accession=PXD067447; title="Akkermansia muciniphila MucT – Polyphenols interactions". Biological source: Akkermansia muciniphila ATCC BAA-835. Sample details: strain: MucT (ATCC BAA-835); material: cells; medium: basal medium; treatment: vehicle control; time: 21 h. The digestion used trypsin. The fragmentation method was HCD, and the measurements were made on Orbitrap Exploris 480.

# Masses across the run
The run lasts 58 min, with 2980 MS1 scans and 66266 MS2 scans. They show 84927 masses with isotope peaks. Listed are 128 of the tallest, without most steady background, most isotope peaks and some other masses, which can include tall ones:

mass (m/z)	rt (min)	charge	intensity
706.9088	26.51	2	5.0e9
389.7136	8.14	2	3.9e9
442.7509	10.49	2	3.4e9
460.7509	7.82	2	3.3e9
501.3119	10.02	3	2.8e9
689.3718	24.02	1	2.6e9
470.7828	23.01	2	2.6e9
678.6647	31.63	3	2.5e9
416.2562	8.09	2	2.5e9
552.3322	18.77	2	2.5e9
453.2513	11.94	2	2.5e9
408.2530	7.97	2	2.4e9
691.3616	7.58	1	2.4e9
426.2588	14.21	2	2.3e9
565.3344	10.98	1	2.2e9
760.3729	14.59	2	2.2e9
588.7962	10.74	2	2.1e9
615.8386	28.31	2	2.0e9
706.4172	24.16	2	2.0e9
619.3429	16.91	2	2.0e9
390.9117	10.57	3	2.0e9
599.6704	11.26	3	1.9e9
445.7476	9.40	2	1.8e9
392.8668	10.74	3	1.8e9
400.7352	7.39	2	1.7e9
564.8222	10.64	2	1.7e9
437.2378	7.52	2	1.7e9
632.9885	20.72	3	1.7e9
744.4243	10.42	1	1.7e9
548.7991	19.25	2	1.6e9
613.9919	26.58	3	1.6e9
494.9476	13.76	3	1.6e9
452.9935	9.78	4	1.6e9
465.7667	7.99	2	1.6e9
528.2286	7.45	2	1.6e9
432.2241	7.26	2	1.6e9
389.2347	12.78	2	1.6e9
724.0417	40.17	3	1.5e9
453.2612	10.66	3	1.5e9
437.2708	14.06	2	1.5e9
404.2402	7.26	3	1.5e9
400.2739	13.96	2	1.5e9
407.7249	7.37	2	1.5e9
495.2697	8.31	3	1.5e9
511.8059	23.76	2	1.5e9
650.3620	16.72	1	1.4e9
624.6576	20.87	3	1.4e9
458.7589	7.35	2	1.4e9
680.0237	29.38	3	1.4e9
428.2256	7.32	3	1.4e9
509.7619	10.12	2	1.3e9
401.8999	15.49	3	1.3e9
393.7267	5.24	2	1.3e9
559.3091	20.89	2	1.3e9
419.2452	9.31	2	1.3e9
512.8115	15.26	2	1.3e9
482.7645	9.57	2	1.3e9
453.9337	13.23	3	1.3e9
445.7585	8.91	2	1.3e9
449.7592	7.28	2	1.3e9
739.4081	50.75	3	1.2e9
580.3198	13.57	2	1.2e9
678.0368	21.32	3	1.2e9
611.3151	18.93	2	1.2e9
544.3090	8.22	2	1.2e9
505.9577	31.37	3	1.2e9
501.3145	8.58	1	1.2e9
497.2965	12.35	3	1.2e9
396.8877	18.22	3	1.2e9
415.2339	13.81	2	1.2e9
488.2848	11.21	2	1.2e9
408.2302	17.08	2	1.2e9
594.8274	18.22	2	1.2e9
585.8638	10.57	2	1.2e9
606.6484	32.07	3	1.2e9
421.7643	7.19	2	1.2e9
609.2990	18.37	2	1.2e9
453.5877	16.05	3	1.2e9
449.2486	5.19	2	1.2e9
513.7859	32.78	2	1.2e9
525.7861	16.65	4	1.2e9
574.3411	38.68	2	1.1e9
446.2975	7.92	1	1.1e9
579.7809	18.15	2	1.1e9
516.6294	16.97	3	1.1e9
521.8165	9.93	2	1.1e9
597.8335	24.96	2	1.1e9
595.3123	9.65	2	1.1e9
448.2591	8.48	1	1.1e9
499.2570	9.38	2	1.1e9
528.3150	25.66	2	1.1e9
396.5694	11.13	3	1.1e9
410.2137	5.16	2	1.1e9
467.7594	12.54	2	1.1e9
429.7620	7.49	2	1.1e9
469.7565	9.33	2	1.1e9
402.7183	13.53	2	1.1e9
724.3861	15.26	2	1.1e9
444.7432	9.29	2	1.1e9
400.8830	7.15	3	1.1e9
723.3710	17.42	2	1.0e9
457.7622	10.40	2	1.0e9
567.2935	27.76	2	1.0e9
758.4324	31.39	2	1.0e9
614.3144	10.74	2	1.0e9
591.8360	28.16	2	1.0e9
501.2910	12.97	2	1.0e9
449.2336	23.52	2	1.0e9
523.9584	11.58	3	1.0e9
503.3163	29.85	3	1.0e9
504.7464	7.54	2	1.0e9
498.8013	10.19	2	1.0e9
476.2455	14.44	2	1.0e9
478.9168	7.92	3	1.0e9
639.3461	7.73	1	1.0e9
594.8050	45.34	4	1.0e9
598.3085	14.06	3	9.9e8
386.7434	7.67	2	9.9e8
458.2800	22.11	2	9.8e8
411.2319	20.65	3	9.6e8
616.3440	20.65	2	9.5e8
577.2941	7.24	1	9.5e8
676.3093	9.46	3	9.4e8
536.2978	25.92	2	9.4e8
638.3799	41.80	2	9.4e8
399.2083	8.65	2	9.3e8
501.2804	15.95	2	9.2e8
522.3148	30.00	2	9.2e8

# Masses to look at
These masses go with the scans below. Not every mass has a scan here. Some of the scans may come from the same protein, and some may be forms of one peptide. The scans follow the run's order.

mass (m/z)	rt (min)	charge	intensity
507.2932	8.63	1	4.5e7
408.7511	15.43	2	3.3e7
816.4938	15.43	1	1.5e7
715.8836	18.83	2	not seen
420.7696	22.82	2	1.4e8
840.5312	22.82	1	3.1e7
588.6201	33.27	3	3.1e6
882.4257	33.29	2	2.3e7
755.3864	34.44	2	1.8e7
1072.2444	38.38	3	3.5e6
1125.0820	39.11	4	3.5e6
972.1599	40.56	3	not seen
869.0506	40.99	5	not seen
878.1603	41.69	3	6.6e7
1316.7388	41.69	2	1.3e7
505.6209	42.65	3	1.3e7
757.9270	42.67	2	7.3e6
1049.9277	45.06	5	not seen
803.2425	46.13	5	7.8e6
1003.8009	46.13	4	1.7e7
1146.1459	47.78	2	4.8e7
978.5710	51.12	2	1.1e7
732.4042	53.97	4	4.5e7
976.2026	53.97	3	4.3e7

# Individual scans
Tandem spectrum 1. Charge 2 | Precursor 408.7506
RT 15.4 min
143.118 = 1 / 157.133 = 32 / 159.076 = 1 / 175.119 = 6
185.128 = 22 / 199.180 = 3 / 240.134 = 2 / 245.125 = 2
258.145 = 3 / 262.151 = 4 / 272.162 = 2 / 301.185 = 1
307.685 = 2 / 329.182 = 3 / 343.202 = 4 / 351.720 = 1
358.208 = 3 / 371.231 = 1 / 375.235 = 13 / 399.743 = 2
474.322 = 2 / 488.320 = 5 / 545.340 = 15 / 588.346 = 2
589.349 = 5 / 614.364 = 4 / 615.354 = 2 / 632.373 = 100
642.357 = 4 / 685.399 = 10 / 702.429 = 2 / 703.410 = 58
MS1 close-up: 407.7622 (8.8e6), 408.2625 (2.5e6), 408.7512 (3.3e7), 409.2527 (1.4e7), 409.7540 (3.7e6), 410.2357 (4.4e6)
Candidates, best first:
#1 IASGIISR	0.99
Source protein: ATP synthase subunit alpha (atpA, B2UNX6)
Matched peaks:
143.118 = 1 unknown / 157.133 = 32 a2 / 159.076 = 1 int AS / 175.119 = 6 y1
185.128 = 22 b2 / 199.180 = 3 unknown / 240.134 = 2 int SGI-H2O / 245.125 = 2 y2-NH3
258.145 = 3 int SGI / 262.151 = 4 y2 / 272.162 = 2 b3 / 301.185 = 1 a4
307.685 = 2 y6-H2O^2 / 329.182 = 3 b4 / 343.202 = 4 y7-H2O^2 / 351.720 = 1 unknown
358.208 = 3 y3-NH3 / 371.231 = 1 int SGII / 375.235 = 13 y3 / 399.743 = 2 p-H2O^2
474.322 = 2 unknown / 488.320 = 5 y4 / 545.340 = 15 y5 / 588.346 = 2 unknown
589.349 = 5 unknown / 614.364 = 4 y6-H2O / 615.354 = 2 unknown / 632.373 = 100 y6
642.357 = 4 unknown / 685.399 = 10 y7-H2O / 702.429 = 2 unknown / 703.410 = 58 y7

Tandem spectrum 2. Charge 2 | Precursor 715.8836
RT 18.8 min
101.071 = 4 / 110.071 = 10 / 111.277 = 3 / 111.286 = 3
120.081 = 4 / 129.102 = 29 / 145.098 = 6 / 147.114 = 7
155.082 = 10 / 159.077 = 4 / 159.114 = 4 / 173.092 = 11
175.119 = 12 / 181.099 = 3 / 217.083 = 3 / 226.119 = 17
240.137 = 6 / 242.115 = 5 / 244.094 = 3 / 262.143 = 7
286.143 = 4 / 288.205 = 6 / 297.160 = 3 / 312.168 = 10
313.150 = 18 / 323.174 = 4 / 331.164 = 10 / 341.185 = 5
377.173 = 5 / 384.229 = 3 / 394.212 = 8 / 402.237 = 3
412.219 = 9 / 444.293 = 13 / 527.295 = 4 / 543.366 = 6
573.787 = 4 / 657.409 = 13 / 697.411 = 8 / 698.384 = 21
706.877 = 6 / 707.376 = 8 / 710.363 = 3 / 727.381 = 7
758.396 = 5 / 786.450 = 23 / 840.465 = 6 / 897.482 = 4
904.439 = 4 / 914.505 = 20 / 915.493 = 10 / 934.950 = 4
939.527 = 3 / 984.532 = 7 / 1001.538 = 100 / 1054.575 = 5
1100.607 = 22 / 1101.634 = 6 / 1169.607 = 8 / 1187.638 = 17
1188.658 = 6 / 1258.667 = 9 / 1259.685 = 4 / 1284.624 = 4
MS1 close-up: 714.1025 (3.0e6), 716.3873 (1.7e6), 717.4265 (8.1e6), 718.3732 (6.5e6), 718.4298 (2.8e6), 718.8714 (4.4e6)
Candidates, best first:
#1 ATASVSQENVGVIR	0.99
Source protein: ATP synthase subunit alpha (atpA, B2UNX6)
Matched peaks:
101.071 = 4 immonium Q / 110.071 = 10 unknown / 111.277 = 3 unknown / 111.286 = 3 unknown
120.081 = 4 unknown / 129.102 = 29 unknown / 145.098 = 6 a2 / 147.114 = 7 unknown
155.082 = 10 b2-H2O / 159.077 = 4 int AS / 159.114 = 4 unknown / 173.092 = 11 b2
175.119 = 12 y1 / 181.099 = 3 unknown / 217.083 = 3 unknown / 226.119 = 17 b3-H2O
240.137 = 6 unknown / 242.115 = 5 unknown / 244.094 = 3 int EN / 262.143 = 7 unknown
286.143 = 4 unknown / 288.205 = 6 y2 / 297.160 = 3 unknown / 312.168 = 10 unknown
313.150 = 18 b4-H2O / 323.174 = 4 unknown / 331.164 = 10 b4 / 341.185 = 5 unknown
377.173 = 5 unknown / 384.229 = 3 unknown / 394.212 = 8 unknown / 402.237 = 3 unknown
412.219 = 9 b5-H2O / 444.293 = 13 y4 / 527.295 = 4 unknown / 543.366 = 6 y5
573.787 = 4 unknown / 657.409 = 13 y6 / 697.411 = 8 unknown / 698.384 = 21 unknown
706.877 = 6 p-H2O^2 / 707.376 = 8 p-NH3^2 / 710.363 = 3 unknown / 727.381 = 7 unknown
758.396 = 5 unknown / 786.450 = 23 y7 / 840.465 = 6 unknown / 897.482 = 4 y8-NH3
904.439 = 4 unknown / 914.505 = 20 y8 / 915.493 = 10 unknown / 934.950 = 4 unknown
939.527 = 3 unknown / 984.532 = 7 unknown / 1001.538 = 100 y9 / 1054.575 = 5 unknown
1100.607 = 22 y10 / 1101.634 = 6 unknown / 1169.607 = 8 unknown / 1187.638 = 17 y11
1188.658 = 6 unknown / 1258.667 = 9 y12 / 1259.685 = 4 unknown / 1284.624 = 4 unknown

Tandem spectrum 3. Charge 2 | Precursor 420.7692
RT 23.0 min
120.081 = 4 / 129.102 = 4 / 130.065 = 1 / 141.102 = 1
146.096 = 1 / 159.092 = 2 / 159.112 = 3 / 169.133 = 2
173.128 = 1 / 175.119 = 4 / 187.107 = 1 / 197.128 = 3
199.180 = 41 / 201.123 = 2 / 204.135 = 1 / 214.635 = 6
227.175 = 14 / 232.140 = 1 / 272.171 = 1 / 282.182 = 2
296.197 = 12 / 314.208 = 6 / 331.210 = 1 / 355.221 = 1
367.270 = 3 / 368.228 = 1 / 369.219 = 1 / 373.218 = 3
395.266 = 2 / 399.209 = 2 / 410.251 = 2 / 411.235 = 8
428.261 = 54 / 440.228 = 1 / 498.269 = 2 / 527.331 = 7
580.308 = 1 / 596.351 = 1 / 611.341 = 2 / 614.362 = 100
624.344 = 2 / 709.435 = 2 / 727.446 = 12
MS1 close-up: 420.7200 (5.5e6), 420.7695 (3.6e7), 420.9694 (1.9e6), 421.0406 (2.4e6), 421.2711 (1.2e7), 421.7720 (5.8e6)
Candidates, best first:
#1 LLSVPVGR	0.99
Source protein: ATP synthase subunit alpha (atpA, B2UNX6)
Matched peaks:
120.081 = 4 unknown / 129.102 = 4 unknown / 130.065 = 1 unknown / 141.102 = 1 unknown
146.096 = 1 unknown / 159.092 = 2 unknown / 159.112 = 3 int SV-CO / 169.133 = 2 int VP-CO
173.128 = 1 int LS-CO / 175.119 = 4 y1 / 187.107 = 1 int SV / 197.128 = 3 int VP
199.180 = 41 a2 / 201.123 = 2 int LS / 204.135 = 1 unknown / 214.635 = 6 y4^2
227.175 = 14 b2 / 232.140 = 1 y2 / 272.171 = 1 unknown / 282.182 = 2 unknown
296.197 = 12 b3-H2O / 314.208 = 6 b3 / 331.210 = 1 y3 / 355.221 = 1 y7-H2O^2
367.270 = 3 unknown / 368.228 = 1 unknown / 369.219 = 1 unknown / 373.218 = 3 unknown
395.266 = 2 b4-H2O / 399.209 = 2 unknown / 410.251 = 2 y4-H2O / 411.235 = 8 y4-NH3
428.261 = 54 y4 / 440.228 = 1 unknown / 498.269 = 2 unknown / 527.331 = 7 y5
580.308 = 1 unknown / 596.351 = 1 y6-H2O / 611.341 = 2 unknown / 614.362 = 100 y6
624.344 = 2 unknown / 709.435 = 2 y7-H2O / 727.446 = 12 y7

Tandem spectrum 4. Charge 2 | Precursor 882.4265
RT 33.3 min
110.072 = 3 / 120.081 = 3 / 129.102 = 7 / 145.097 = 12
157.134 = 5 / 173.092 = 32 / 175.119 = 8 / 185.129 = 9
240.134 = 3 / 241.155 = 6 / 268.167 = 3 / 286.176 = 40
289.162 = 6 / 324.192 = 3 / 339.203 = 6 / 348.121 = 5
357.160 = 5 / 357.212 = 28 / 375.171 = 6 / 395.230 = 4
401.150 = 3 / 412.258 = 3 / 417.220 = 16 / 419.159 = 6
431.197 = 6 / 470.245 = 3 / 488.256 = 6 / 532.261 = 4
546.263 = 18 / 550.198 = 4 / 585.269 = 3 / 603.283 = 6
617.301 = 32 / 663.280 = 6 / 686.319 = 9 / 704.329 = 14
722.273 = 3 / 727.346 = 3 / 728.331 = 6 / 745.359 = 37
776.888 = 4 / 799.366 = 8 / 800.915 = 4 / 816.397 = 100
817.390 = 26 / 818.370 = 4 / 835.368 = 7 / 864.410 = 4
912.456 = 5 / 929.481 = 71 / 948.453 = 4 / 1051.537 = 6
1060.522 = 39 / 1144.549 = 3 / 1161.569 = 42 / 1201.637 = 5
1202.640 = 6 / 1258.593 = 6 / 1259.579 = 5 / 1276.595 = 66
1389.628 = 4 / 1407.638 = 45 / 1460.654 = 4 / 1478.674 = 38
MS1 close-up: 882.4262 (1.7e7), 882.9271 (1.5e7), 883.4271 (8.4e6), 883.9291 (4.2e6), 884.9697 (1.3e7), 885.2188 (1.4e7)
Candidates, best first:
#1 TAIAMDTMIAQAEQNR	0.99
Source protein: ATP synthase subunit alpha (atpA, B2UNX6)
Matched peaks:
110.072 = 3 unknown / 120.081 = 3 unknown / 129.102 = 7 unknown / 145.097 = 12 a2
157.134 = 5 int AI-CO / 173.092 = 32 b2 / 175.119 = 8 y1 / 185.129 = 9 int AI
240.134 = 3 unknown / 241.155 = 6 unknown / 268.167 = 3 b3-H2O / 286.176 = 40 b3
289.162 = 6 y2 / 324.192 = 3 unknown / 339.203 = 6 b4-H2O / 348.121 = 5 int MDT
357.160 = 5 unknown / 357.212 = 28 b4 / 375.171 = 6 unknown / 395.230 = 4 unknown
401.150 = 3 unknown / 412.258 = 3 unknown / 417.220 = 16 y3 / 419.159 = 6 int AMDT
431.197 = 6 int IAMD / 470.245 = 3 b5-H2O / 488.256 = 6 b5 / 532.261 = 4 unknown
546.263 = 18 y4 / 550.198 = 4 unknown / 585.269 = 3 b6-H2O / 603.283 = 6 b6
617.301 = 32 y5 / 663.280 = 6 unknown / 686.319 = 9 b7-H2O / 704.329 = 14 b7
722.273 = 3 unknown / 727.346 = 3 y6-H2O / 728.331 = 6 y6-NH3 / 745.359 = 37 y6
776.888 = 4 unknown / 799.366 = 8 y7-NH3 / 800.915 = 4 unknown / 816.397 = 100 y7
817.390 = 26 unknown / 818.370 = 4 unknown / 835.368 = 7 b8 / 864.410 = 4 unknown
912.456 = 5 y8-NH3 / 929.481 = 71 y8 / 948.453 = 4 b9 / 1051.537 = 6 unknown
1060.522 = 39 y9 / 1144.549 = 3 y10-NH3 / 1161.569 = 42 y10 / 1201.637 = 5 unknown
1202.640 = 6 unknown / 1258.593 = 6 y11-H2O / 1259.579 = 5 y11-NH3 / 1276.595 = 66 y11
1389.628 = 4 y12-H2O / 1407.638 = 45 y12 / 1460.654 = 4 y13-H2O / 1478.674 = 38 y13

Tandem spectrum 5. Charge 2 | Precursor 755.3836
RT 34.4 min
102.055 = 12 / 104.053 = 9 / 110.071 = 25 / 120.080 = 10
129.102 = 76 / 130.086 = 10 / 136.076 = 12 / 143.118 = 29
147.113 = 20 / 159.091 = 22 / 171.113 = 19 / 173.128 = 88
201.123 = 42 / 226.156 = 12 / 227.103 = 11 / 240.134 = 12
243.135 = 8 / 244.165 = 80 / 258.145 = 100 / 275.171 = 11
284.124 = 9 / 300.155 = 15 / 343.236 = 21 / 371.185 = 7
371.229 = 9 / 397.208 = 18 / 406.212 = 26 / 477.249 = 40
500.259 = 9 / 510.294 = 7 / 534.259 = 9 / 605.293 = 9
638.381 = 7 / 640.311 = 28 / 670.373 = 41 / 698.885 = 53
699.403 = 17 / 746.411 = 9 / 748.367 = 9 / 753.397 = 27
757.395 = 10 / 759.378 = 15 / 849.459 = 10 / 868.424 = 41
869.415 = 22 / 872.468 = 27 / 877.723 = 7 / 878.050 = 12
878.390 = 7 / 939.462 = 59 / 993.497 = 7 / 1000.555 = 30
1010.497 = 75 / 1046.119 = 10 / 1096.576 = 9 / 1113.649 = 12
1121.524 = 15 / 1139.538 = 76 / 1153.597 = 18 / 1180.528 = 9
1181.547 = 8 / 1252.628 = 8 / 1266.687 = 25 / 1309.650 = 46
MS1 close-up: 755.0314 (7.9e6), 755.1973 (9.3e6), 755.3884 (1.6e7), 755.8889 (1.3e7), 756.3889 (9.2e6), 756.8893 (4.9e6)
Candidates, best first:
#1 SLGLEAADLYAMQK	0.99
Source protein: ATP synthase subunit alpha (atpA, B2UNX6)
Matched peaks:
102.055 = 12 immonium E / 104.053 = 9 immonium M / 110.071 = 25 unknown / 120.080 = 10 unknown
129.102 = 76 y1-H2O / 130.086 = 10 y1-NH3 / 136.076 = 12 immonium Y / 143.118 = 29 int LG-CO
147.113 = 20 y1 / 159.091 = 22 unknown / 171.113 = 19 int LG / 173.128 = 88 a2
201.123 = 42 b2 / 226.156 = 12 unknown / 227.103 = 11 unknown / 240.134 = 12 b3-H2O
243.135 = 8 int LE / 244.165 = 80 unknown / 258.145 = 100 b3 / 275.171 = 11 y2
284.124 = 9 unknown / 300.155 = 15 int GLE / 343.236 = 21 a4 / 371.185 = 7 unknown
371.229 = 9 b4 / 397.208 = 18 unknown / 406.212 = 26 y3 / 477.249 = 40 y4
500.259 = 9 unknown / 510.294 = 7 unknown / 534.259 = 9 unknown / 605.293 = 9 unknown
638.381 = 7 unknown / 640.311 = 28 y5 / 670.373 = 41 unknown / 698.885 = 53 unknown
699.403 = 17 unknown / 746.411 = 9 unknown / 748.367 = 9 unknown / 753.397 = 27 y6
757.395 = 10 unknown / 759.378 = 15 unknown / 849.459 = 10 unknown / 868.424 = 41 y7
869.415 = 22 unknown / 872.468 = 27 unknown / 877.723 = 7 unknown / 878.050 = 12 unknown
878.390 = 7 unknown / 939.462 = 59 y8 / 993.497 = 7 unknown / 1000.555 = 30 unknown
1010.497 = 75 y9 / 1046.119 = 10 unknown / 1096.576 = 9 unknown / 1113.649 = 12 unknown
1121.524 = 15 y10-H2O / 1139.538 = 76 y10 / 1153.597 = 18 unknown / 1180.528 = 9 unknown
1181.547 = 8 unknown / 1252.628 = 8 y11 / 1266.687 = 25 unknown / 1309.650 = 46 y12

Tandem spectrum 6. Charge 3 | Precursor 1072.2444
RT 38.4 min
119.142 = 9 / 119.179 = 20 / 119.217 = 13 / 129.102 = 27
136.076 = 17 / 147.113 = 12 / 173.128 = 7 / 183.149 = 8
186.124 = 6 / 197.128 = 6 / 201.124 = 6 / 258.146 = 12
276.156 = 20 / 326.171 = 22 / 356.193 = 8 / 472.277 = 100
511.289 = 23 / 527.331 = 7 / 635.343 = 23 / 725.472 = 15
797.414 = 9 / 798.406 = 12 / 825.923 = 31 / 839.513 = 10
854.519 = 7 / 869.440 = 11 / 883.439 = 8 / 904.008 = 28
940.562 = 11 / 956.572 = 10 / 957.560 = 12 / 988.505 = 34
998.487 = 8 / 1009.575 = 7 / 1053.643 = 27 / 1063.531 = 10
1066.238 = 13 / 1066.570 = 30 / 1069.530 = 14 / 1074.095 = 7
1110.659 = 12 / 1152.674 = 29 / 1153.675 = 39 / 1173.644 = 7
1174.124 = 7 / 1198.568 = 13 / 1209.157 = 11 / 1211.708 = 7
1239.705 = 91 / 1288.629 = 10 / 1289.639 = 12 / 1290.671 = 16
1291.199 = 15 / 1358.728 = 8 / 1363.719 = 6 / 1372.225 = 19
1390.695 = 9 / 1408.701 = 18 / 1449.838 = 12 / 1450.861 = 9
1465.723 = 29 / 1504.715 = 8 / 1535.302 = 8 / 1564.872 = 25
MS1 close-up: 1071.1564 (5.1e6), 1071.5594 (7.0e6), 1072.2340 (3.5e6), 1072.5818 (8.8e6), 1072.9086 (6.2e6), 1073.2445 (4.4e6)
Candidates, best first:
#1 SLLGRVVNTLGEPIDGKGPIEAEAYYPVEK	0.99
Source protein: ATP synthase subunit alpha (atpA, B2UNX6)
Matched peaks:
119.142 = 9 unknown / 119.179 = 20 unknown / 119.217 = 13 unknown / 129.102 = 27 y1-H2O
136.076 = 17 immonium Y / 147.113 = 12 y1 / 173.128 = 7 a2 / 183.149 = 8 unknown
186.124 = 6 int GK / 197.128 = 6 int PV / 201.124 = 6 b2 / 258.146 = 12 y2-H2O
276.156 = 20 y2 / 326.171 = 22 int PID / 356.193 = 8 unknown / 472.277 = 100 y4
511.289 = 23 int PIDGK / 527.331 = 7 b5 / 635.343 = 23 y5 / 725.472 = 15 b7
797.414 = 9 y14^2 / 798.406 = 12 y6 / 825.923 = 31 y15^2 / 839.513 = 10 b8
854.519 = 7 unknown / 869.440 = 11 y7 / 883.439 = 8 y16^2 / 904.008 = 28 b18^2
940.562 = 11 b9 / 956.572 = 10 unknown / 957.560 = 12 unknown / 988.505 = 34 y18^2
998.487 = 8 y8 / 1009.575 = 7 unknown / 1053.643 = 27 b10 / 1063.531 = 10 unknown
1066.238 = 13 p-H2O^3 / 1066.570 = 30 p-NH3^3 / 1069.530 = 14 y9 / 1074.095 = 7 unknown
1110.659 = 12 b11 / 1152.674 = 29 unknown / 1153.675 = 39 unknown / 1173.644 = 7 b23^2
1174.124 = 7 unknown / 1198.568 = 13 y10 / 1209.157 = 11 b24^2 / 1211.708 = 7 a12
1239.705 = 91 b12 / 1288.629 = 10 unknown / 1289.639 = 12 unknown / 1290.671 = 16 unknown
1291.199 = 15 unknown / 1358.728 = 8 unknown / 1363.719 = 6 b26-NH3^2 / 1372.225 = 19 b26^2
1390.695 = 9 y12-H2O / 1408.701 = 18 y12 / 1449.838 = 12 b14 / 1450.861 = 9 unknown
1465.723 = 29 y13 / 1504.715 = 8 unknown / 1535.302 = 8 unknown / 1564.872 = 25 b15

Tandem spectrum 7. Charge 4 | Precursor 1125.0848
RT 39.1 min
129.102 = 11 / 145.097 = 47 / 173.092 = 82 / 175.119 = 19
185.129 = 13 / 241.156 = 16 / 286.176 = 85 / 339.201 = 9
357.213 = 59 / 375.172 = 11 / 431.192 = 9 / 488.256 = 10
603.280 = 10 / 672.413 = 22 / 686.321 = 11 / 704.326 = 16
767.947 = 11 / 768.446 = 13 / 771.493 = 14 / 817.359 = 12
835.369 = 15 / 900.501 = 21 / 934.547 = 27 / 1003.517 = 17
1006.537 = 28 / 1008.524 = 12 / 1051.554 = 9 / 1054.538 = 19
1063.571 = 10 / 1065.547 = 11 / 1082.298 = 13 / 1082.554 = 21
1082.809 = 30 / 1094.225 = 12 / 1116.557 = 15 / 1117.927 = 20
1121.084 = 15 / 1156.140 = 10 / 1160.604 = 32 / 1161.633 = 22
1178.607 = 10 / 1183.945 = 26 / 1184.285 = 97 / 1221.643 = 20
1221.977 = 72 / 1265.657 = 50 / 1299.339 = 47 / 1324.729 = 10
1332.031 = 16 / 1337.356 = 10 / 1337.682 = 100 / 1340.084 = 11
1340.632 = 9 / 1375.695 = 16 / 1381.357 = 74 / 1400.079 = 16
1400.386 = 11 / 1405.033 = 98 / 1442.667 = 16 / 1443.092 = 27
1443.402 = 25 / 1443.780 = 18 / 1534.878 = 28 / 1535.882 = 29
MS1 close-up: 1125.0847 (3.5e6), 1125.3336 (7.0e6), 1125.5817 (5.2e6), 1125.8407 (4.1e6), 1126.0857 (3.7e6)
Compared with scan 4, the neutral mass is about 2733.47 Da heavier. Recurring here: that scan's b2, b3, b4, b5, b6, b7, b8 and y1.
Candidates, best first:
#1 TAIAMDTMIAQAEQNRLAEEGKLPDHQPLYNIYVAIGQKR	0.90
Source protein: ATP synthase subunit alpha (atpA, B2UNX6)
Matched peaks:
129.102 = 11 unknown / 145.097 = 47 a2 / 173.092 = 82 b2 / 175.119 = 19 y1
185.129 = 13 unknown / 241.156 = 16 unknown / 286.176 = 85 b3 / 339.201 = 9 b4-H2O
357.213 = 59 b4 / 375.172 = 11 unknown / 431.192 = 9 unknown / 488.256 = 10 b5
603.280 = 10 b6 / 672.413 = 22 y6 / 686.321 = 11 b7-H2O / 704.326 = 16 b7
767.947 = 11 y13^2 / 768.446 = 13 y13^2 13C / 771.493 = 14 y7 / 817.359 = 12 b8-H2O
835.369 = 15 b8 / 900.501 = 21 y15^2 / 934.547 = 27 y8 / 1003.517 = 17 unknown
1006.537 = 28 y17^2 / 1008.524 = 12 unknown / 1051.554 = 9 unknown / 1054.538 = 19 unknown
1063.571 = 10 unknown / 1065.547 = 11 unknown / 1082.298 = 13 unknown / 1082.554 = 21 unknown
1082.809 = 30 unknown / 1094.225 = 12 unknown / 1116.557 = 15 unknown / 1117.927 = 20 unknown
1121.084 = 15 unknown / 1156.140 = 10 unknown / 1160.604 = 32 unknown / 1161.633 = 22 unknown
1178.607 = 10 unknown / 1183.945 = 26 y31^3 / 1184.285 = 97 y31^3 13C / 1221.643 = 20 y32^3
1221.977 = 72 y32^3 13C / 1265.657 = 50 unknown / 1299.339 = 47 unknown / 1324.729 = 10 y11
1332.031 = 16 unknown / 1337.356 = 10 b36^3 / 1337.682 = 100 unknown / 1340.084 = 11 unknown
1340.632 = 9 unknown / 1375.695 = 16 unknown / 1381.357 = 74 unknown / 1400.079 = 16 unknown
1400.386 = 11 unknown / 1405.033 = 98 unknown / 1442.667 = 16 unknown / 1443.092 = 27 unknown
1443.402 = 25 unknown / 1443.780 = 18 unknown / 1534.878 = 28 y13 / 1535.882 = 29 y13 13C

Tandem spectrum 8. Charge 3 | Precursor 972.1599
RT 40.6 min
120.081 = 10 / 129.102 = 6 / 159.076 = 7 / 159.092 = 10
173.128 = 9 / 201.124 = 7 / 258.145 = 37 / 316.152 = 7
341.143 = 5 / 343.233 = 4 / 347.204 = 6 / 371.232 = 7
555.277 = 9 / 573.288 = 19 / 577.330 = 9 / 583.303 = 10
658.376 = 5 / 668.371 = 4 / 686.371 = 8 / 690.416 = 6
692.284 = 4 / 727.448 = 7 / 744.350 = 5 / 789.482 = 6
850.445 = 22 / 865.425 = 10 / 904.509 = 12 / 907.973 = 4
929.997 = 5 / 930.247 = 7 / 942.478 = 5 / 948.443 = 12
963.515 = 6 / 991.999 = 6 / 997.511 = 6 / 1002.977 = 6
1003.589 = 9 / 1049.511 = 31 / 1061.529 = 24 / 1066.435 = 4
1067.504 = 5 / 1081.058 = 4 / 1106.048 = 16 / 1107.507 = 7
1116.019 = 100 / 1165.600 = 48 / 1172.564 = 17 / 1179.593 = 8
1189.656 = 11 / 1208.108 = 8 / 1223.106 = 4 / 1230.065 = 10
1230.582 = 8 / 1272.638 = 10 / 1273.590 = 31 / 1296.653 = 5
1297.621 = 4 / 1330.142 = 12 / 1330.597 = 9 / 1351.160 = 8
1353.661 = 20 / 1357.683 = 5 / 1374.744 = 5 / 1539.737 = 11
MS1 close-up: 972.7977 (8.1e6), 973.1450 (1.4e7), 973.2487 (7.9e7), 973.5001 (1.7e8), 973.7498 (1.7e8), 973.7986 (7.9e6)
Compared with scan 5, the neutral mass is about 1404.71 Da heavier. The peaks in common include scan 5's b2, b3 and b4.
Candidates, best first:
#1 SLGLEAADLYAMQKGYFDDVPVDRIK	0.60
#2 other	0.40
Source protein: ATP synthase subunit alpha (atpA, B2UNX6), if the peptide is right
Matched peaks:
120.081 = 10 immonium F / 129.102 = 6 y1-H2O / 159.076 = 7 unknown / 159.092 = 10 unknown
173.128 = 9 a2 / 201.124 = 7 b2 / 258.145 = 37 b3 / 316.152 = 7 unknown
341.143 = 5 unknown / 343.233 = 4 a4 / 347.204 = 6 unknown / 371.232 = 7 b4
555.277 = 9 unknown / 573.288 = 19 unknown / 577.330 = 9 unknown / 583.303 = 10 unknown
658.376 = 5 unknown / 668.371 = 4 unknown / 686.371 = 8 unknown / 690.416 = 6 unknown
692.284 = 4 unknown / 727.448 = 7 y6 / 744.350 = 5 unknown / 789.482 = 6 unknown
850.445 = 22 unknown / 865.425 = 10 unknown / 904.509 = 12 unknown / 907.973 = 4 unknown
929.997 = 5 unknown / 930.247 = 7 unknown / 942.478 = 5 unknown / 948.443 = 12 unknown
963.515 = 6 unknown / 991.999 = 6 unknown / 997.511 = 6 unknown / 1002.977 = 6 unknown
1003.589 = 9 unknown / 1049.511 = 31 unknown / 1061.529 = 24 unknown / 1066.435 = 4 unknown
1067.504 = 5 unknown / 1081.058 = 4 unknown / 1106.048 = 16 unknown / 1107.507 = 7 unknown
1116.019 = 100 unknown / 1165.600 = 48 unknown / 1172.564 = 17 unknown / 1179.593 = 8 unknown
1189.656 = 11 unknown / 1208.108 = 8 y21^2 / 1223.106 = 4 unknown / 1230.065 = 10 unknown
1230.582 = 8 unknown / 1272.638 = 10 y22^2 / 1273.590 = 31 unknown / 1296.653 = 5 unknown
1297.621 = 4 unknown / 1330.142 = 12 unknown / 1330.597 = 9 unknown / 1351.160 = 8 unknown
1353.661 = 20 unknown / 1357.683 = 5 y24^2 / 1374.744 = 5 unknown / 1539.737 = 11 unknown
Probable second peptide in the scan: TGVLSDIPENSTYWGMPAFPYKDATR/3 at m/z 972.81, with 159.076 b2, 347.204 y3, 573.288 b6, 686.371 b7, 850.445 y7, 997.511 y8, 1165.600 y10, 1296.653 y11, 1353.661 y12, 1539.737 y13

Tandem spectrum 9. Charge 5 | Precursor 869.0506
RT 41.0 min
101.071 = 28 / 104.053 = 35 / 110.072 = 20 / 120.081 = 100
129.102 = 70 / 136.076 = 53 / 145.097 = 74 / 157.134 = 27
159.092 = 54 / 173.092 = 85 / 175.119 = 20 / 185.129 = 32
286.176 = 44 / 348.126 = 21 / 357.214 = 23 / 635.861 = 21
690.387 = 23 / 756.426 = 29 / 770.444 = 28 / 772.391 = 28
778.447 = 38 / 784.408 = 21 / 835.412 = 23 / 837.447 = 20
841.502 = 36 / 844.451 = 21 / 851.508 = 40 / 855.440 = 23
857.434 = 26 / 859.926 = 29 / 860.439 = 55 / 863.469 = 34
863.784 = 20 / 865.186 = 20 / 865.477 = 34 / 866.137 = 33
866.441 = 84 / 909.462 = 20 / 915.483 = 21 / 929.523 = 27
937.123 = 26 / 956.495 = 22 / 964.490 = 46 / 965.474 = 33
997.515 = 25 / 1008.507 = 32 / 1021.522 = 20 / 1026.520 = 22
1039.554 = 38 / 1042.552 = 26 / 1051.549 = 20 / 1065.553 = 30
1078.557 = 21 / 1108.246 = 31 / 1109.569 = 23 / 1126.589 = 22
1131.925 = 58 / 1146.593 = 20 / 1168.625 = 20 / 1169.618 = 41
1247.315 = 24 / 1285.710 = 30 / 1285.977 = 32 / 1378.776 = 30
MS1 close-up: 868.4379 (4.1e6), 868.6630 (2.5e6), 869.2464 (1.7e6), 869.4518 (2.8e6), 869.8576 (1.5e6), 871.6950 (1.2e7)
Compared with scan 7, this peptide measures about 156.09 Da lighter. Shared peaks include that scan's b2, b3 and b4. Shifted by that mass, divided by the ion's charge: that scan's y8 to 778.447 (y7 here), y13 to 1378.776 (y12 here), y31^3 to 1131.925 (y30^3 here), y32^3 to 1169.618 (y31^3 here).
Candidates, best first:
#1 TAIAMDTMIAQAEQNRLAEEGKLPDHQPLYNIYVAIGQK	0.90
Source protein: ATP synthase subunit alpha (atpA, B2UNX6)
Matched peaks:
101.071 = 28 immonium Q / 104.053 = 35 immonium M / 110.072 = 20 immonium H / 120.081 = 100 unknown
129.102 = 70 y1-H2O / 136.076 = 53 immonium Y / 145.097 = 74 a2 / 157.134 = 27 unknown
159.092 = 54 unknown / 173.092 = 85 b2 / 175.119 = 20 unknown / 185.129 = 32 unknown
286.176 = 44 b3 / 348.126 = 21 int MDT / 357.214 = 23 b4 / 635.861 = 21 unknown
690.387 = 23 unknown / 756.426 = 29 unknown / 770.444 = 28 unknown / 772.391 = 28 unknown
778.447 = 38 y7 / 784.408 = 21 unknown / 835.412 = 23 unknown / 837.447 = 20 unknown
841.502 = 36 unknown / 844.451 = 21 unknown / 851.508 = 40 unknown / 855.440 = 23 unknown
857.434 = 26 unknown / 859.926 = 29 unknown / 860.439 = 55 unknown / 863.469 = 34 unknown
863.784 = 20 unknown / 865.186 = 20 unknown / 865.477 = 34 unknown / 866.137 = 33 y23^3
866.441 = 84 unknown / 909.462 = 20 unknown / 915.483 = 21 unknown / 929.523 = 27 unknown
937.123 = 26 unknown / 956.495 = 22 unknown / 964.490 = 46 unknown / 965.474 = 33 b18^2
997.515 = 25 unknown / 1008.507 = 32 unknown / 1021.522 = 20 unknown / 1026.520 = 22 unknown
1039.554 = 38 unknown / 1042.552 = 26 unknown / 1051.549 = 20 unknown / 1065.553 = 30 y28^3
1078.557 = 21 unknown / 1108.246 = 31 y29^3 / 1109.569 = 23 unknown / 1126.589 = 22 unknown
1131.925 = 58 y30^3 / 1146.593 = 20 unknown / 1168.625 = 20 unknown / 1169.618 = 41 y31^3
1247.315 = 24 unknown / 1285.710 = 30 unknown / 1285.977 = 32 unknown / 1378.776 = 30 y12

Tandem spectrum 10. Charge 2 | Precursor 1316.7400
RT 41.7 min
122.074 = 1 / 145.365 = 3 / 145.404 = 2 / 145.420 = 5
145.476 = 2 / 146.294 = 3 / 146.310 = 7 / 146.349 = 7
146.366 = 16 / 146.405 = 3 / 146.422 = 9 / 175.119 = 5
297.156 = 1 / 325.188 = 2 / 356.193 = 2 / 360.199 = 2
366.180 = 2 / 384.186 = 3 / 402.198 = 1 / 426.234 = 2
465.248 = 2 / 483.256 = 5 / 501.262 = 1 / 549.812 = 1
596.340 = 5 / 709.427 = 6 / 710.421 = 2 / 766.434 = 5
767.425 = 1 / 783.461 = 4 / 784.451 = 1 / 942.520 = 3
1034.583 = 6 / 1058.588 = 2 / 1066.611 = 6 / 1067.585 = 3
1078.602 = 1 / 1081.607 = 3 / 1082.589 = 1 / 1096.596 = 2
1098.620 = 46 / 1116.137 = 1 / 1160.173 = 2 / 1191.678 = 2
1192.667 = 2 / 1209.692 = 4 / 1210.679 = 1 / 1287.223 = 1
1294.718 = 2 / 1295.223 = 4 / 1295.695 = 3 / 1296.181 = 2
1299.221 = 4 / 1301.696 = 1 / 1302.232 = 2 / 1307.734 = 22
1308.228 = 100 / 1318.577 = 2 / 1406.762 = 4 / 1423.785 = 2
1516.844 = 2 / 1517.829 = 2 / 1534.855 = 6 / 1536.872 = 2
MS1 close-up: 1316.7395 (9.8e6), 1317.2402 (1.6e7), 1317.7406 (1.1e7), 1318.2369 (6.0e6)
Candidates, best first:
#1 QSVSVPVQTGILPIDAMIPIGRGQR	0.90
Source protein: ATP synthase subunit alpha (atpA, B2UNX6)
Matched peaks:
122.074 = 1 unknown / 145.365 = 3 unknown / 145.404 = 2 unknown / 145.420 = 5 unknown
145.476 = 2 unknown / 146.294 = 3 unknown / 146.310 = 7 unknown / 146.349 = 7 unknown
146.366 = 16 unknown / 146.405 = 3 unknown / 146.422 = 9 unknown / 175.119 = 5 y1
297.156 = 1 b3-H2O / 325.188 = 2 int PVQ / 356.193 = 2 unknown / 360.199 = 2 y3
366.180 = 2 unknown / 384.186 = 3 b4-H2O / 402.198 = 1 b4 / 426.234 = 2 int PVQT
465.248 = 2 unknown / 483.256 = 5 b5-H2O / 501.262 = 1 b5 / 549.812 = 1 unknown
596.340 = 5 int PVQTGI / 709.427 = 6 unknown / 710.421 = 2 unknown / 766.434 = 5 y7-NH3
767.425 = 1 unknown / 783.461 = 4 y7 / 784.451 = 1 unknown / 942.520 = 3 unknown
1034.583 = 6 unknown / 1058.588 = 2 unknown / 1066.611 = 6 y20^2 / 1067.585 = 3 unknown
1078.602 = 1 b11-H2O / 1081.607 = 3 y10-NH3 / 1082.589 = 1 unknown / 1096.596 = 2 b11
1098.620 = 46 y10 / 1116.137 = 1 y21^2 / 1160.173 = 2 unknown / 1191.678 = 2 b12-H2O
1192.667 = 2 b12-NH3 / 1209.692 = 4 b12 / 1210.679 = 1 unknown / 1287.223 = 1 unknown
1294.718 = 2 unknown / 1295.223 = 4 unknown / 1295.695 = 3 unknown / 1296.181 = 2 unknown
1299.221 = 4 unknown / 1301.696 = 1 unknown / 1302.232 = 2 unknown / 1307.734 = 22 p-H2O^2
1308.228 = 100 p-NH3^2 / 1318.577 = 2 unknown / 1406.762 = 4 y13-NH3 / 1423.785 = 2 y13
1516.844 = 2 b15-H2O / 1517.829 = 2 b15-NH3 / 1534.855 = 6 b15 / 1536.872 = 2 y14

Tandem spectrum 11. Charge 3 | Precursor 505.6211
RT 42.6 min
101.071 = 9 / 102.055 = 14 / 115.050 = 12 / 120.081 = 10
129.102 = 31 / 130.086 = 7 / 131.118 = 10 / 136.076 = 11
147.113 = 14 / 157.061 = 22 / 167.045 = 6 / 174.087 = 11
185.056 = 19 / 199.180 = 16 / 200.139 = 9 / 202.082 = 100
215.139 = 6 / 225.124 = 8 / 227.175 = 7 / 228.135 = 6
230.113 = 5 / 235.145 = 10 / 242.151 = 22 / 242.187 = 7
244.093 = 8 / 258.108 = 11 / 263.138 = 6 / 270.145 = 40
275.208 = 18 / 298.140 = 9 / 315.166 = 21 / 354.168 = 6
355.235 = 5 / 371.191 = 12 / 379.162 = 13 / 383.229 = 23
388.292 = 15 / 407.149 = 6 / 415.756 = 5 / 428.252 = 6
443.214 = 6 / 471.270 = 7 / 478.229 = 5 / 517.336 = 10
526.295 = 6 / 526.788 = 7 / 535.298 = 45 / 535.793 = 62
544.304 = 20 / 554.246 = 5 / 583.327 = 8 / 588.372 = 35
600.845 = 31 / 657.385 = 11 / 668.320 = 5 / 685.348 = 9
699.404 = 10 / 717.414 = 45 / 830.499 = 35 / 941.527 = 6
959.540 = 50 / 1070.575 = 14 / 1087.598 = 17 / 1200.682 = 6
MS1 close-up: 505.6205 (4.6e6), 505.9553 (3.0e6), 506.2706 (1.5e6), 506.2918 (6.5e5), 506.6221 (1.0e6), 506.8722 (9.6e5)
Candidates, best first:
#1 SNILQELEAEIKK	0.99
Source protein: ATP synthase subunit alpha (atpA, B2UNX6)
Matched peaks:
101.071 = 9 immonium Q / 102.055 = 14 immonium E / 115.050 = 12 unknown / 120.081 = 10 unknown
129.102 = 31 y1-H2O / 130.086 = 7 y1-NH3 / 131.118 = 10 unknown / 136.076 = 11 unknown
147.113 = 14 y1 / 157.061 = 22 unknown / 167.045 = 6 unknown / 174.087 = 11 a2
185.056 = 19 b2-NH3 / 199.180 = 16 int IL-CO / 200.139 = 9 int NI-CO / 202.082 = 100 b2
215.139 = 6 unknown / 225.124 = 8 unknown / 227.175 = 7 int IL / 228.135 = 6 int NI
230.113 = 5 int QE-CO / 235.145 = 10 unknown / 242.151 = 22 int LQ / 242.187 = 7 int IK
244.093 = 8 unknown / 258.108 = 11 int QE / 263.138 = 6 unknown / 270.145 = 40 unknown
275.208 = 18 y2 / 298.140 = 9 b3-NH3 / 315.166 = 21 b3 / 354.168 = 6 unknown
355.235 = 5 int ILQ / 371.191 = 12 int LQE / 379.162 = 13 unknown / 383.229 = 23 unknown
388.292 = 15 y3 / 407.149 = 6 unknown / 415.756 = 5 y7^2 / 428.252 = 6 b4
443.214 = 6 int ELEA / 471.270 = 7 y8-H2O^2 / 478.229 = 5 unknown / 517.336 = 10 y4
526.295 = 6 unknown / 526.788 = 7 unknown / 535.298 = 45 y9-H2O^2 / 535.793 = 62 y9-NH3^2
544.304 = 20 y9^2 / 554.246 = 5 unknown / 583.327 = 8 unknown / 588.372 = 35 y5
600.845 = 31 y10^2 / 657.385 = 11 y11^2 / 668.320 = 5 b6-NH3 / 685.348 = 9 b6
699.404 = 10 y6-H2O / 717.414 = 45 y6 / 830.499 = 35 y7 / 941.527 = 6 y8-H2O
959.540 = 50 y8 / 1070.575 = 14 y9-NH3 / 1087.598 = 17 y9 / 1200.682 = 6 y10

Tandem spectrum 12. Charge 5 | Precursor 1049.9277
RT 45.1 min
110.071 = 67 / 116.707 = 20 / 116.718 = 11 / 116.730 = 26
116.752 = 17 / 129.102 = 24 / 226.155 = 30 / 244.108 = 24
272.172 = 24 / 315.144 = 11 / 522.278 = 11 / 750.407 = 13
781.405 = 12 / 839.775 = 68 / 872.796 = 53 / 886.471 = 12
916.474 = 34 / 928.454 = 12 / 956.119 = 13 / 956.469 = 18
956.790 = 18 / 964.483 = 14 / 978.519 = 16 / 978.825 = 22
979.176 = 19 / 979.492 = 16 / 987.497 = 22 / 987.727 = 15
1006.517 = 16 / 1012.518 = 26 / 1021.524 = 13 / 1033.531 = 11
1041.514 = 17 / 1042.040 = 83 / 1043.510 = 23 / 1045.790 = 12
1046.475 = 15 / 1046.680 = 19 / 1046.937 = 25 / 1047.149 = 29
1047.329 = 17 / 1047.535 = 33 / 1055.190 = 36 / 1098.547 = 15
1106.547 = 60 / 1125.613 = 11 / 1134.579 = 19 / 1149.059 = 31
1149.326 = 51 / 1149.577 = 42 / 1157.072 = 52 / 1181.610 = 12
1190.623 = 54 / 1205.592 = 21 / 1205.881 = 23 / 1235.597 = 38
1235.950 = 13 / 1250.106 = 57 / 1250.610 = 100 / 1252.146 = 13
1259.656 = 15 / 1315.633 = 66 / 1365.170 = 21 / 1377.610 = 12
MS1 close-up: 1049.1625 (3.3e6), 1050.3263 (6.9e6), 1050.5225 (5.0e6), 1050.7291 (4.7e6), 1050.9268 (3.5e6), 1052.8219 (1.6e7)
Candidates, best first: none found

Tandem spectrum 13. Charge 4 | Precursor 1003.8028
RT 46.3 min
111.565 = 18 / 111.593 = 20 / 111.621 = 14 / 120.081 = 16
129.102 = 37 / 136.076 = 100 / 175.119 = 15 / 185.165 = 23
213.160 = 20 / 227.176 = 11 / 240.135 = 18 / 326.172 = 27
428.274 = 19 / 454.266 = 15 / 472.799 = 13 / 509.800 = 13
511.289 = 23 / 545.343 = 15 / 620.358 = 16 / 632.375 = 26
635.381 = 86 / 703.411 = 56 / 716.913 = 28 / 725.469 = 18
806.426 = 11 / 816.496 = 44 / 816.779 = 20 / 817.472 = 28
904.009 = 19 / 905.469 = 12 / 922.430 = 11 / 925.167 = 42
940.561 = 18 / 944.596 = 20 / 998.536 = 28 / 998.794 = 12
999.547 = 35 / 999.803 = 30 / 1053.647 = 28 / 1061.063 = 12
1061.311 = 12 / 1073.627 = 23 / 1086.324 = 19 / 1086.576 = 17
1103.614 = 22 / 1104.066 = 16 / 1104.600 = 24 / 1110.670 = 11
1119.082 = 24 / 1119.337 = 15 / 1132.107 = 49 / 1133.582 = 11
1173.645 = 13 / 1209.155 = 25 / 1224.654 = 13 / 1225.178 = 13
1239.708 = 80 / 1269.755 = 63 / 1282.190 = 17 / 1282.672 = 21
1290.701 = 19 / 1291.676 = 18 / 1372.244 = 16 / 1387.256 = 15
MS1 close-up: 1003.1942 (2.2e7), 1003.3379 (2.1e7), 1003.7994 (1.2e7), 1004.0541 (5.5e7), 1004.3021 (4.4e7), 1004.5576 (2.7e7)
Against scan 6, this peptide measures about 797.47 Da heavier. Shared peaks include scan 6's b7, b9, b10, b11, b12, b18^2, b23^2 and b24^2. Moved by the same mass, divided by the ion's charge: scan 6's y1 to 944.596 (y9 here), y2 to 1073.627 (y10 here), y4 to 1269.755 (y12 here), y15^2 to 1224.654 (y23^2 here), y16^2 to 1282.190 (y24^2 here).
Candidates, best first:
#1 SLLGRVVNTLGEPIDGKGPIEAEAYYPVEKIASGIISR	0.99
Source protein: ATP synthase subunit alpha (atpA, B2UNX6)
Matched peaks:
111.565 = 18 unknown / 111.593 = 20 unknown / 111.621 = 14 unknown / 120.081 = 16 unknown
129.102 = 37 unknown / 136.076 = 100 immonium Y / 175.119 = 15 y1 / 185.165 = 23 unknown
213.160 = 20 unknown / 227.176 = 11 int LL / 240.135 = 18 unknown / 326.172 = 27 int PID
428.274 = 19 unknown / 454.266 = 15 int PVEK / 472.799 = 13 y9^2 / 509.800 = 13 unknown
511.289 = 23 int PIDGK / 545.343 = 15 y5 / 620.358 = 16 b12^2 / 632.375 = 26 y6
635.381 = 86 y12^2 / 703.411 = 56 y7 / 716.913 = 28 y13^2 / 725.469 = 18 b7
806.426 = 11 unknown / 816.496 = 44 y8 / 816.779 = 20 y23^3 / 817.472 = 28 unknown
904.009 = 19 b18^2 / 905.469 = 12 unknown / 922.430 = 11 unknown / 925.167 = 42 y26^3
940.561 = 18 b9 / 944.596 = 20 y9 / 998.536 = 28 y18^2 / 998.794 = 12 unknown
999.547 = 35 p-NH3^4 / 999.803 = 30 p-NH3^4 13C / 1053.647 = 28 b10 / 1061.063 = 12 unknown
1061.311 = 12 unknown / 1073.627 = 23 y10 / 1086.324 = 19 unknown / 1086.576 = 17 unknown
1103.614 = 22 unknown / 1104.066 = 16 unknown / 1104.600 = 24 unknown / 1110.670 = 11 b11
1119.082 = 24 unknown / 1119.337 = 15 unknown / 1132.107 = 49 y21^2 / 1133.582 = 11 unknown
1173.645 = 13 b23^2 / 1209.155 = 25 b24^2 / 1224.654 = 13 y23^2 / 1225.178 = 13 unknown
1239.708 = 80 b12 / 1269.755 = 63 y12 / 1282.190 = 17 y24^2 / 1282.672 = 21 unknown
1290.701 = 19 b25^2 / 1291.676 = 18 unknown / 1372.244 = 16 unknown / 1387.256 = 15 y26^2

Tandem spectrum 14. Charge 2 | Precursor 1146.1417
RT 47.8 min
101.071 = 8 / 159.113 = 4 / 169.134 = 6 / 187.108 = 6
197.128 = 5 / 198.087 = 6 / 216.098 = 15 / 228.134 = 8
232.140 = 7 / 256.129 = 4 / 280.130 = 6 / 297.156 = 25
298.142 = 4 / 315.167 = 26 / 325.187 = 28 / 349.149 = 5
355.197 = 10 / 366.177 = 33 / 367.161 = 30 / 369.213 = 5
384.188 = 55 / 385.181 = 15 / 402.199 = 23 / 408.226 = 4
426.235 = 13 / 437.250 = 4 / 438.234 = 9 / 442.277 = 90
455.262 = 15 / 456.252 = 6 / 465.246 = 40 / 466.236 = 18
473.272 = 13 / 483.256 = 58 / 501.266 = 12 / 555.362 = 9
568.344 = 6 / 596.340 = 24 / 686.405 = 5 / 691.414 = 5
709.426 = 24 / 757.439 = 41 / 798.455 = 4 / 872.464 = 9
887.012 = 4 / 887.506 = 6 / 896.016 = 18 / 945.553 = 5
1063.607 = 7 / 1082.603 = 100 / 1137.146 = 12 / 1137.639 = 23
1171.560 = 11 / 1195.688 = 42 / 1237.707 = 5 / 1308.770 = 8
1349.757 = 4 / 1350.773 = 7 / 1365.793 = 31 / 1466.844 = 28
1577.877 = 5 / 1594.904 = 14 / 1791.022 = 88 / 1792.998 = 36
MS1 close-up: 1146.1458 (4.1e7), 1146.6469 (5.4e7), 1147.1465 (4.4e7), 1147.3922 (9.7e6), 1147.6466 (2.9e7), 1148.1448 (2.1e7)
Relative to scan 10, the neutral mass is about 341.20 Da lighter. The peaks in common include that scan's b4 and b5. Shifted by that mass, divided by the ion's charge: scan 10's y10 to 757.439 (y7 here), y13 to 1082.603 (y10 here), y14 to 1195.688 (y11 here), y20^2 to 896.016 (y17^2 here), y21^2 to 945.553 (y18^2 here).
Candidates, best first:
#1 QSVSVPVQTGILPIDAMIPIGR	0.99
Source protein: ATP synthase subunit alpha (atpA, B2UNX6)
Matched peaks:
101.071 = 8 a1 / 159.113 = 4 int SV-CO / 169.134 = 6 int VP-CO / 187.108 = 6 int SV
197.128 = 5 int VP / 198.087 = 6 b2-H2O / 216.098 = 15 b2 / 228.134 = 8 int VQ
232.140 = 7 y2 / 256.129 = 4 unknown / 280.130 = 6 unknown / 297.156 = 25 b3-H2O
298.142 = 4 b3-NH3 / 315.167 = 26 b3 / 325.187 = 28 int PVQ / 349.149 = 5 unknown
355.197 = 10 unknown / 366.177 = 33 unknown / 367.161 = 30 unknown / 369.213 = 5 unknown
384.188 = 55 b4-H2O / 385.181 = 15 unknown / 402.199 = 23 b4 / 408.226 = 4 unknown
426.235 = 13 int PVQT / 437.250 = 4 unknown / 438.234 = 9 unknown / 442.277 = 90 y4
455.262 = 15 unknown / 456.252 = 6 unknown / 465.246 = 40 unknown / 466.236 = 18 unknown
473.272 = 13 a5 / 483.256 = 58 b5-H2O / 501.266 = 12 b5 / 555.362 = 9 y5
568.344 = 6 unknown / 596.340 = 24 int PVQTGI / 686.405 = 5 y6 / 691.414 = 5 unknown
709.426 = 24 unknown / 757.439 = 41 y7 / 798.455 = 4 unknown / 872.464 = 9 y8
887.012 = 4 y17-H2O^2 / 887.506 = 6 y17-NH3^2 / 896.016 = 18 y17^2 / 945.553 = 5 y18^2
1063.607 = 7 unknown / 1082.603 = 100 y10 / 1137.146 = 12 p-H2O^2 / 1137.639 = 23 p-NH3^2
1171.560 = 11 unknown / 1195.688 = 42 y11 / 1237.707 = 5 unknown / 1308.770 = 8 y12
1349.757 = 4 unknown / 1350.773 = 7 unknown / 1365.793 = 31 y13 / 1466.844 = 28 y14
1577.877 = 5 y15-NH3 / 1594.904 = 14 y15 / 1791.022 = 88 y17 / 1792.998 = 36 unknown

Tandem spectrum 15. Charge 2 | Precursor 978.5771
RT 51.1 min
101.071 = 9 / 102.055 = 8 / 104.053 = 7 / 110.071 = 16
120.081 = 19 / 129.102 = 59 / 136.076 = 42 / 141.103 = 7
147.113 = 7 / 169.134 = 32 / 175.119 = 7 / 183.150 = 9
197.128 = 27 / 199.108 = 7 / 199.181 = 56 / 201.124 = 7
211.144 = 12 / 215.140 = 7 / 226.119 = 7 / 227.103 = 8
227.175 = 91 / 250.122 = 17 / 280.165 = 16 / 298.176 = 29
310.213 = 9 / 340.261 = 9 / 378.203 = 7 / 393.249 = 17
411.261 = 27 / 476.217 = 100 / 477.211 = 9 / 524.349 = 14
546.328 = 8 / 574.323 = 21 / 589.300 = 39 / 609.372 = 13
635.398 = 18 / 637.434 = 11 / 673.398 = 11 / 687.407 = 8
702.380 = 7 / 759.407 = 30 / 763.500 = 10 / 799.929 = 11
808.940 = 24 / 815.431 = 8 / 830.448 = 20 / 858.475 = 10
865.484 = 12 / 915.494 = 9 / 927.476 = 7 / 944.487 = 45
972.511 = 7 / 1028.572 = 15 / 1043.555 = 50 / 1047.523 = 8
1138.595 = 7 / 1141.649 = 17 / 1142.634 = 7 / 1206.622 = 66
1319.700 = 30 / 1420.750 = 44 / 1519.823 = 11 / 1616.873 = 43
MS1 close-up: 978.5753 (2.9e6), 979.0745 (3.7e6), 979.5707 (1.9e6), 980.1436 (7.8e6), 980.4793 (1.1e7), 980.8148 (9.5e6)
Candidates, best first:
#1 LILPVTLYVNAGILPECK	0.90
Source protein: Biotin/lipoyl attachment domain-containing protein (Amuc_0947, B2UQP4)
Matched peaks:
101.071 = 9 unknown / 102.055 = 8 immonium E / 104.053 = 7 unknown / 110.071 = 16 unknown
120.081 = 19 unknown / 129.102 = 59 y1-H2O / 136.076 = 42 immonium Y / 141.103 = 7 unknown
147.113 = 7 y1 / 169.134 = 32 int PV-CO / 175.119 = 7 unknown / 183.150 = 9 int LP-CO
197.128 = 27 int PV / 199.108 = 7 int PE-CO / 199.181 = 56 a2 / 201.124 = 7 int VT
211.144 = 12 int LP / 215.140 = 7 int TL / 226.119 = 7 unknown / 227.103 = 8 int PE
227.175 = 91 b2 / 250.122 = 17 y2 / 280.165 = 16 int PVT-H2O / 298.176 = 29 int PVT
310.213 = 9 int LPV / 340.261 = 9 b3 / 378.203 = 7 int TLY / 393.249 = 17 unknown
411.261 = 27 int LPVT / 476.217 = 100 y4 / 477.211 = 9 unknown / 524.349 = 14 unknown
546.328 = 8 unknown / 574.323 = 21 int PVTLY / 589.300 = 39 y5 / 609.372 = 13 unknown
635.398 = 18 unknown / 637.434 = 11 b6 / 673.398 = 11 unknown / 687.407 = 8 unknown
702.380 = 7 y6 / 759.407 = 30 y7 / 763.500 = 10 unknown / 799.929 = 11 y15-H2O^2
808.940 = 24 y15^2 / 815.431 = 8 unknown / 830.448 = 20 y8 / 858.475 = 10 unknown
865.484 = 12 y16^2 / 915.494 = 9 unknown / 927.476 = 7 unknown / 944.487 = 45 y9
972.511 = 7 unknown / 1028.572 = 15 unknown / 1043.555 = 50 y10 / 1047.523 = 8 unknown
1138.595 = 7 unknown / 1141.649 = 17 unknown / 1142.634 = 7 unknown / 1206.622 = 66 y11
1319.700 = 30 y12 / 1420.750 = 44 y13 / 1519.823 = 11 y14 / 1616.873 = 43 y15

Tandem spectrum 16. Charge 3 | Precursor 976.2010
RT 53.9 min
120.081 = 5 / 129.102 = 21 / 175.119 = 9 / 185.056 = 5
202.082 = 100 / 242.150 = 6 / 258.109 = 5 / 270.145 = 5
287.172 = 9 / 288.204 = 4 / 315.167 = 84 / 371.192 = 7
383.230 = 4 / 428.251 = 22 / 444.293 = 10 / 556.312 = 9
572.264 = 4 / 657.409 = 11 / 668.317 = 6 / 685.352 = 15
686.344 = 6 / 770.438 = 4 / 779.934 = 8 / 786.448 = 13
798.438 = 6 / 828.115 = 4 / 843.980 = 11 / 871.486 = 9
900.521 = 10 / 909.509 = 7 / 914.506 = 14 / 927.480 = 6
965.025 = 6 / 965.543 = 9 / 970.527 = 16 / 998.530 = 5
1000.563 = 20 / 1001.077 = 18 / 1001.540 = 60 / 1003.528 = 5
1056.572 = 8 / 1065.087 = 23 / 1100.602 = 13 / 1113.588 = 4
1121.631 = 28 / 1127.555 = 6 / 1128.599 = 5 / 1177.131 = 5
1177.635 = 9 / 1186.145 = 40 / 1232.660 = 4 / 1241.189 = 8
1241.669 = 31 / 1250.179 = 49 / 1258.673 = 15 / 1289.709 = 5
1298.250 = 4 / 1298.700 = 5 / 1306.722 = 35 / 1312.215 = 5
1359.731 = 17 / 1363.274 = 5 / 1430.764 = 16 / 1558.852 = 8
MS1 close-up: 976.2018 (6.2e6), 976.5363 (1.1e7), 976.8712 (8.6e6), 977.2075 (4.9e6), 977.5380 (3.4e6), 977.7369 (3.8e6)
Relative to scan 11, the neutral mass is about 1411.74 Da heavier. Recurring here: that scan's b2, b3, b4 and b6. Shifted by that mass, divided by the ion's charge: scan 11's y1 to 1558.852 (y15 here), y7^2 to 1121.631 (y21^2 here), y9^2 to 1250.179 (y23^2 here), y10^2 to 1306.722 (y24^2 here), y11^2 to 1363.274 (y25^2 here).
Candidates, best first:
#1 SNILQELEAEIKKATASVSQENVGVIR	0.99
Source protein: ATP synthase subunit alpha (atpA, B2UNX6)
Matched peaks:
120.081 = 5 unknown / 129.102 = 21 unknown / 175.119 = 9 y1 / 185.056 = 5 b2-NH3
202.082 = 100 b2 / 242.150 = 6 int LQ / 258.109 = 5 int QE / 270.145 = 5 unknown
287.172 = 9 a3 / 288.204 = 4 y2 / 315.167 = 84 b3 / 371.192 = 7 int LQE
383.230 = 4 unknown / 428.251 = 22 b4 / 444.293 = 10 y4 / 556.312 = 9 b5
572.264 = 4 unknown / 657.409 = 11 y6 / 668.317 = 6 b6-NH3 / 685.352 = 15 b6
686.344 = 6 unknown / 770.438 = 4 a7 / 779.934 = 8 y15^2 / 786.448 = 13 y7
798.438 = 6 b7 / 828.115 = 4 unknown / 843.980 = 11 y16^2 / 871.486 = 9 y24^3
900.521 = 10 y17^2 / 909.509 = 7 unknown / 914.506 = 14 y8 / 927.480 = 6 b8
965.025 = 6 unknown / 965.543 = 9 unknown / 970.527 = 16 p-NH3^3 / 998.530 = 5 b9
1000.563 = 20 y19^2 / 1001.077 = 18 unknown / 1001.540 = 60 y9 / 1003.528 = 5 unknown
1056.572 = 8 y20-NH3^2 / 1065.087 = 23 y20^2 / 1100.602 = 13 y10 / 1113.588 = 4 unknown
1121.631 = 28 y21^2 / 1127.555 = 6 b10 / 1128.599 = 5 unknown / 1177.131 = 5 y22-H2O^2
1177.635 = 9 y22-NH3^2 / 1186.145 = 40 y22^2 / 1232.660 = 4 unknown / 1241.189 = 8 unknown
1241.669 = 31 unknown / 1250.179 = 49 y23^2 / 1258.673 = 15 y12 / 1289.709 = 5 unknown
1298.250 = 4 unknown / 1298.700 = 5 unknown / 1306.722 = 35 y24^2 / 1312.215 = 5 unknown
1359.731 = 17 y13 / 1363.274 = 5 y25^2 / 1430.764 = 16 y14 / 1558.852 = 8 y15

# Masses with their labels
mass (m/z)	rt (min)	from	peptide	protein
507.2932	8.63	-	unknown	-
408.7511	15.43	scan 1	IASGIISR	atpA
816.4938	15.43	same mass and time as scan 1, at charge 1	IASGIISR	atpA
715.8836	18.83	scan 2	ATASVSQENVGVIR	atpA
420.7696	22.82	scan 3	LLSVPVGR	atpA
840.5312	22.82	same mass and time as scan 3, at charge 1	LLSVPVGR	atpA
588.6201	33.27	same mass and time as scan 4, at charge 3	TAIAMDTMIAQAEQNR	atpA
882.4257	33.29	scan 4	TAIAMDTMIAQAEQNR	atpA
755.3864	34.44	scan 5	SLGLEAADLYAMQK	atpA
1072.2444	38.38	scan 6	SLLGRVVNTLGEPIDGKGPIEAEAYYPVEK	atpA
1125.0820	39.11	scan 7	TAIAMDTMIAQAEQNRLAEEGKLPDHQPLYNIYVAIGQKR	atpA
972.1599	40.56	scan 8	SLGLEAADLYAMQKGYFDDVPVDRIK (uncertain)	atpA, if the peptide is right
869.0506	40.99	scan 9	TAIAMDTMIAQAEQNRLAEEGKLPDHQPLYNIYVAIGQK	atpA
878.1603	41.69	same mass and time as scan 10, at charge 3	QSVSVPVQTGILPIDAMIPIGRGQR	atpA
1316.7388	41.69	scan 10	QSVSVPVQTGILPIDAMIPIGRGQR	atpA
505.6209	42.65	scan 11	SNILQELEAEIKK	atpA
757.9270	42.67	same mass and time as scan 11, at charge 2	SNILQELEAEIKK	atpA
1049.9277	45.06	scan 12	unknown	-
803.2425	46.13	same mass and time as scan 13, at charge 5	SLLGRVVNTLGEPIDGKGPIEAEAYYPVEKIASGIISR	atpA
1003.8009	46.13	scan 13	SLLGRVVNTLGEPIDGKGPIEAEAYYPVEKIASGIISR	atpA
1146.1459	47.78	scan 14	QSVSVPVQTGILPIDAMIPIGR	atpA
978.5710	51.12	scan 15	LILPVTLYVNAGILPECK	Biotin/lipoyl attachment domain-containing protein (B2UQP4)
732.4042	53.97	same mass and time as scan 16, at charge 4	SNILQELEAEIKKATASVSQENVGVIR	atpA
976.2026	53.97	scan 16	SNILQELEAEIKKATASVSQENVGVIR	atpA

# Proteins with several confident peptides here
- Scans 1, 2, 3, 4, 5, 6, 7, 9, 10, 11, 13, 14 and 16: 13 peptides of ATP synthase subunit alpha (atpA, B2UNX6). These scans cover residues 2-28, 90-160, 172-211 and 438-451 of its 510 residues. Scan 8 may belong here too.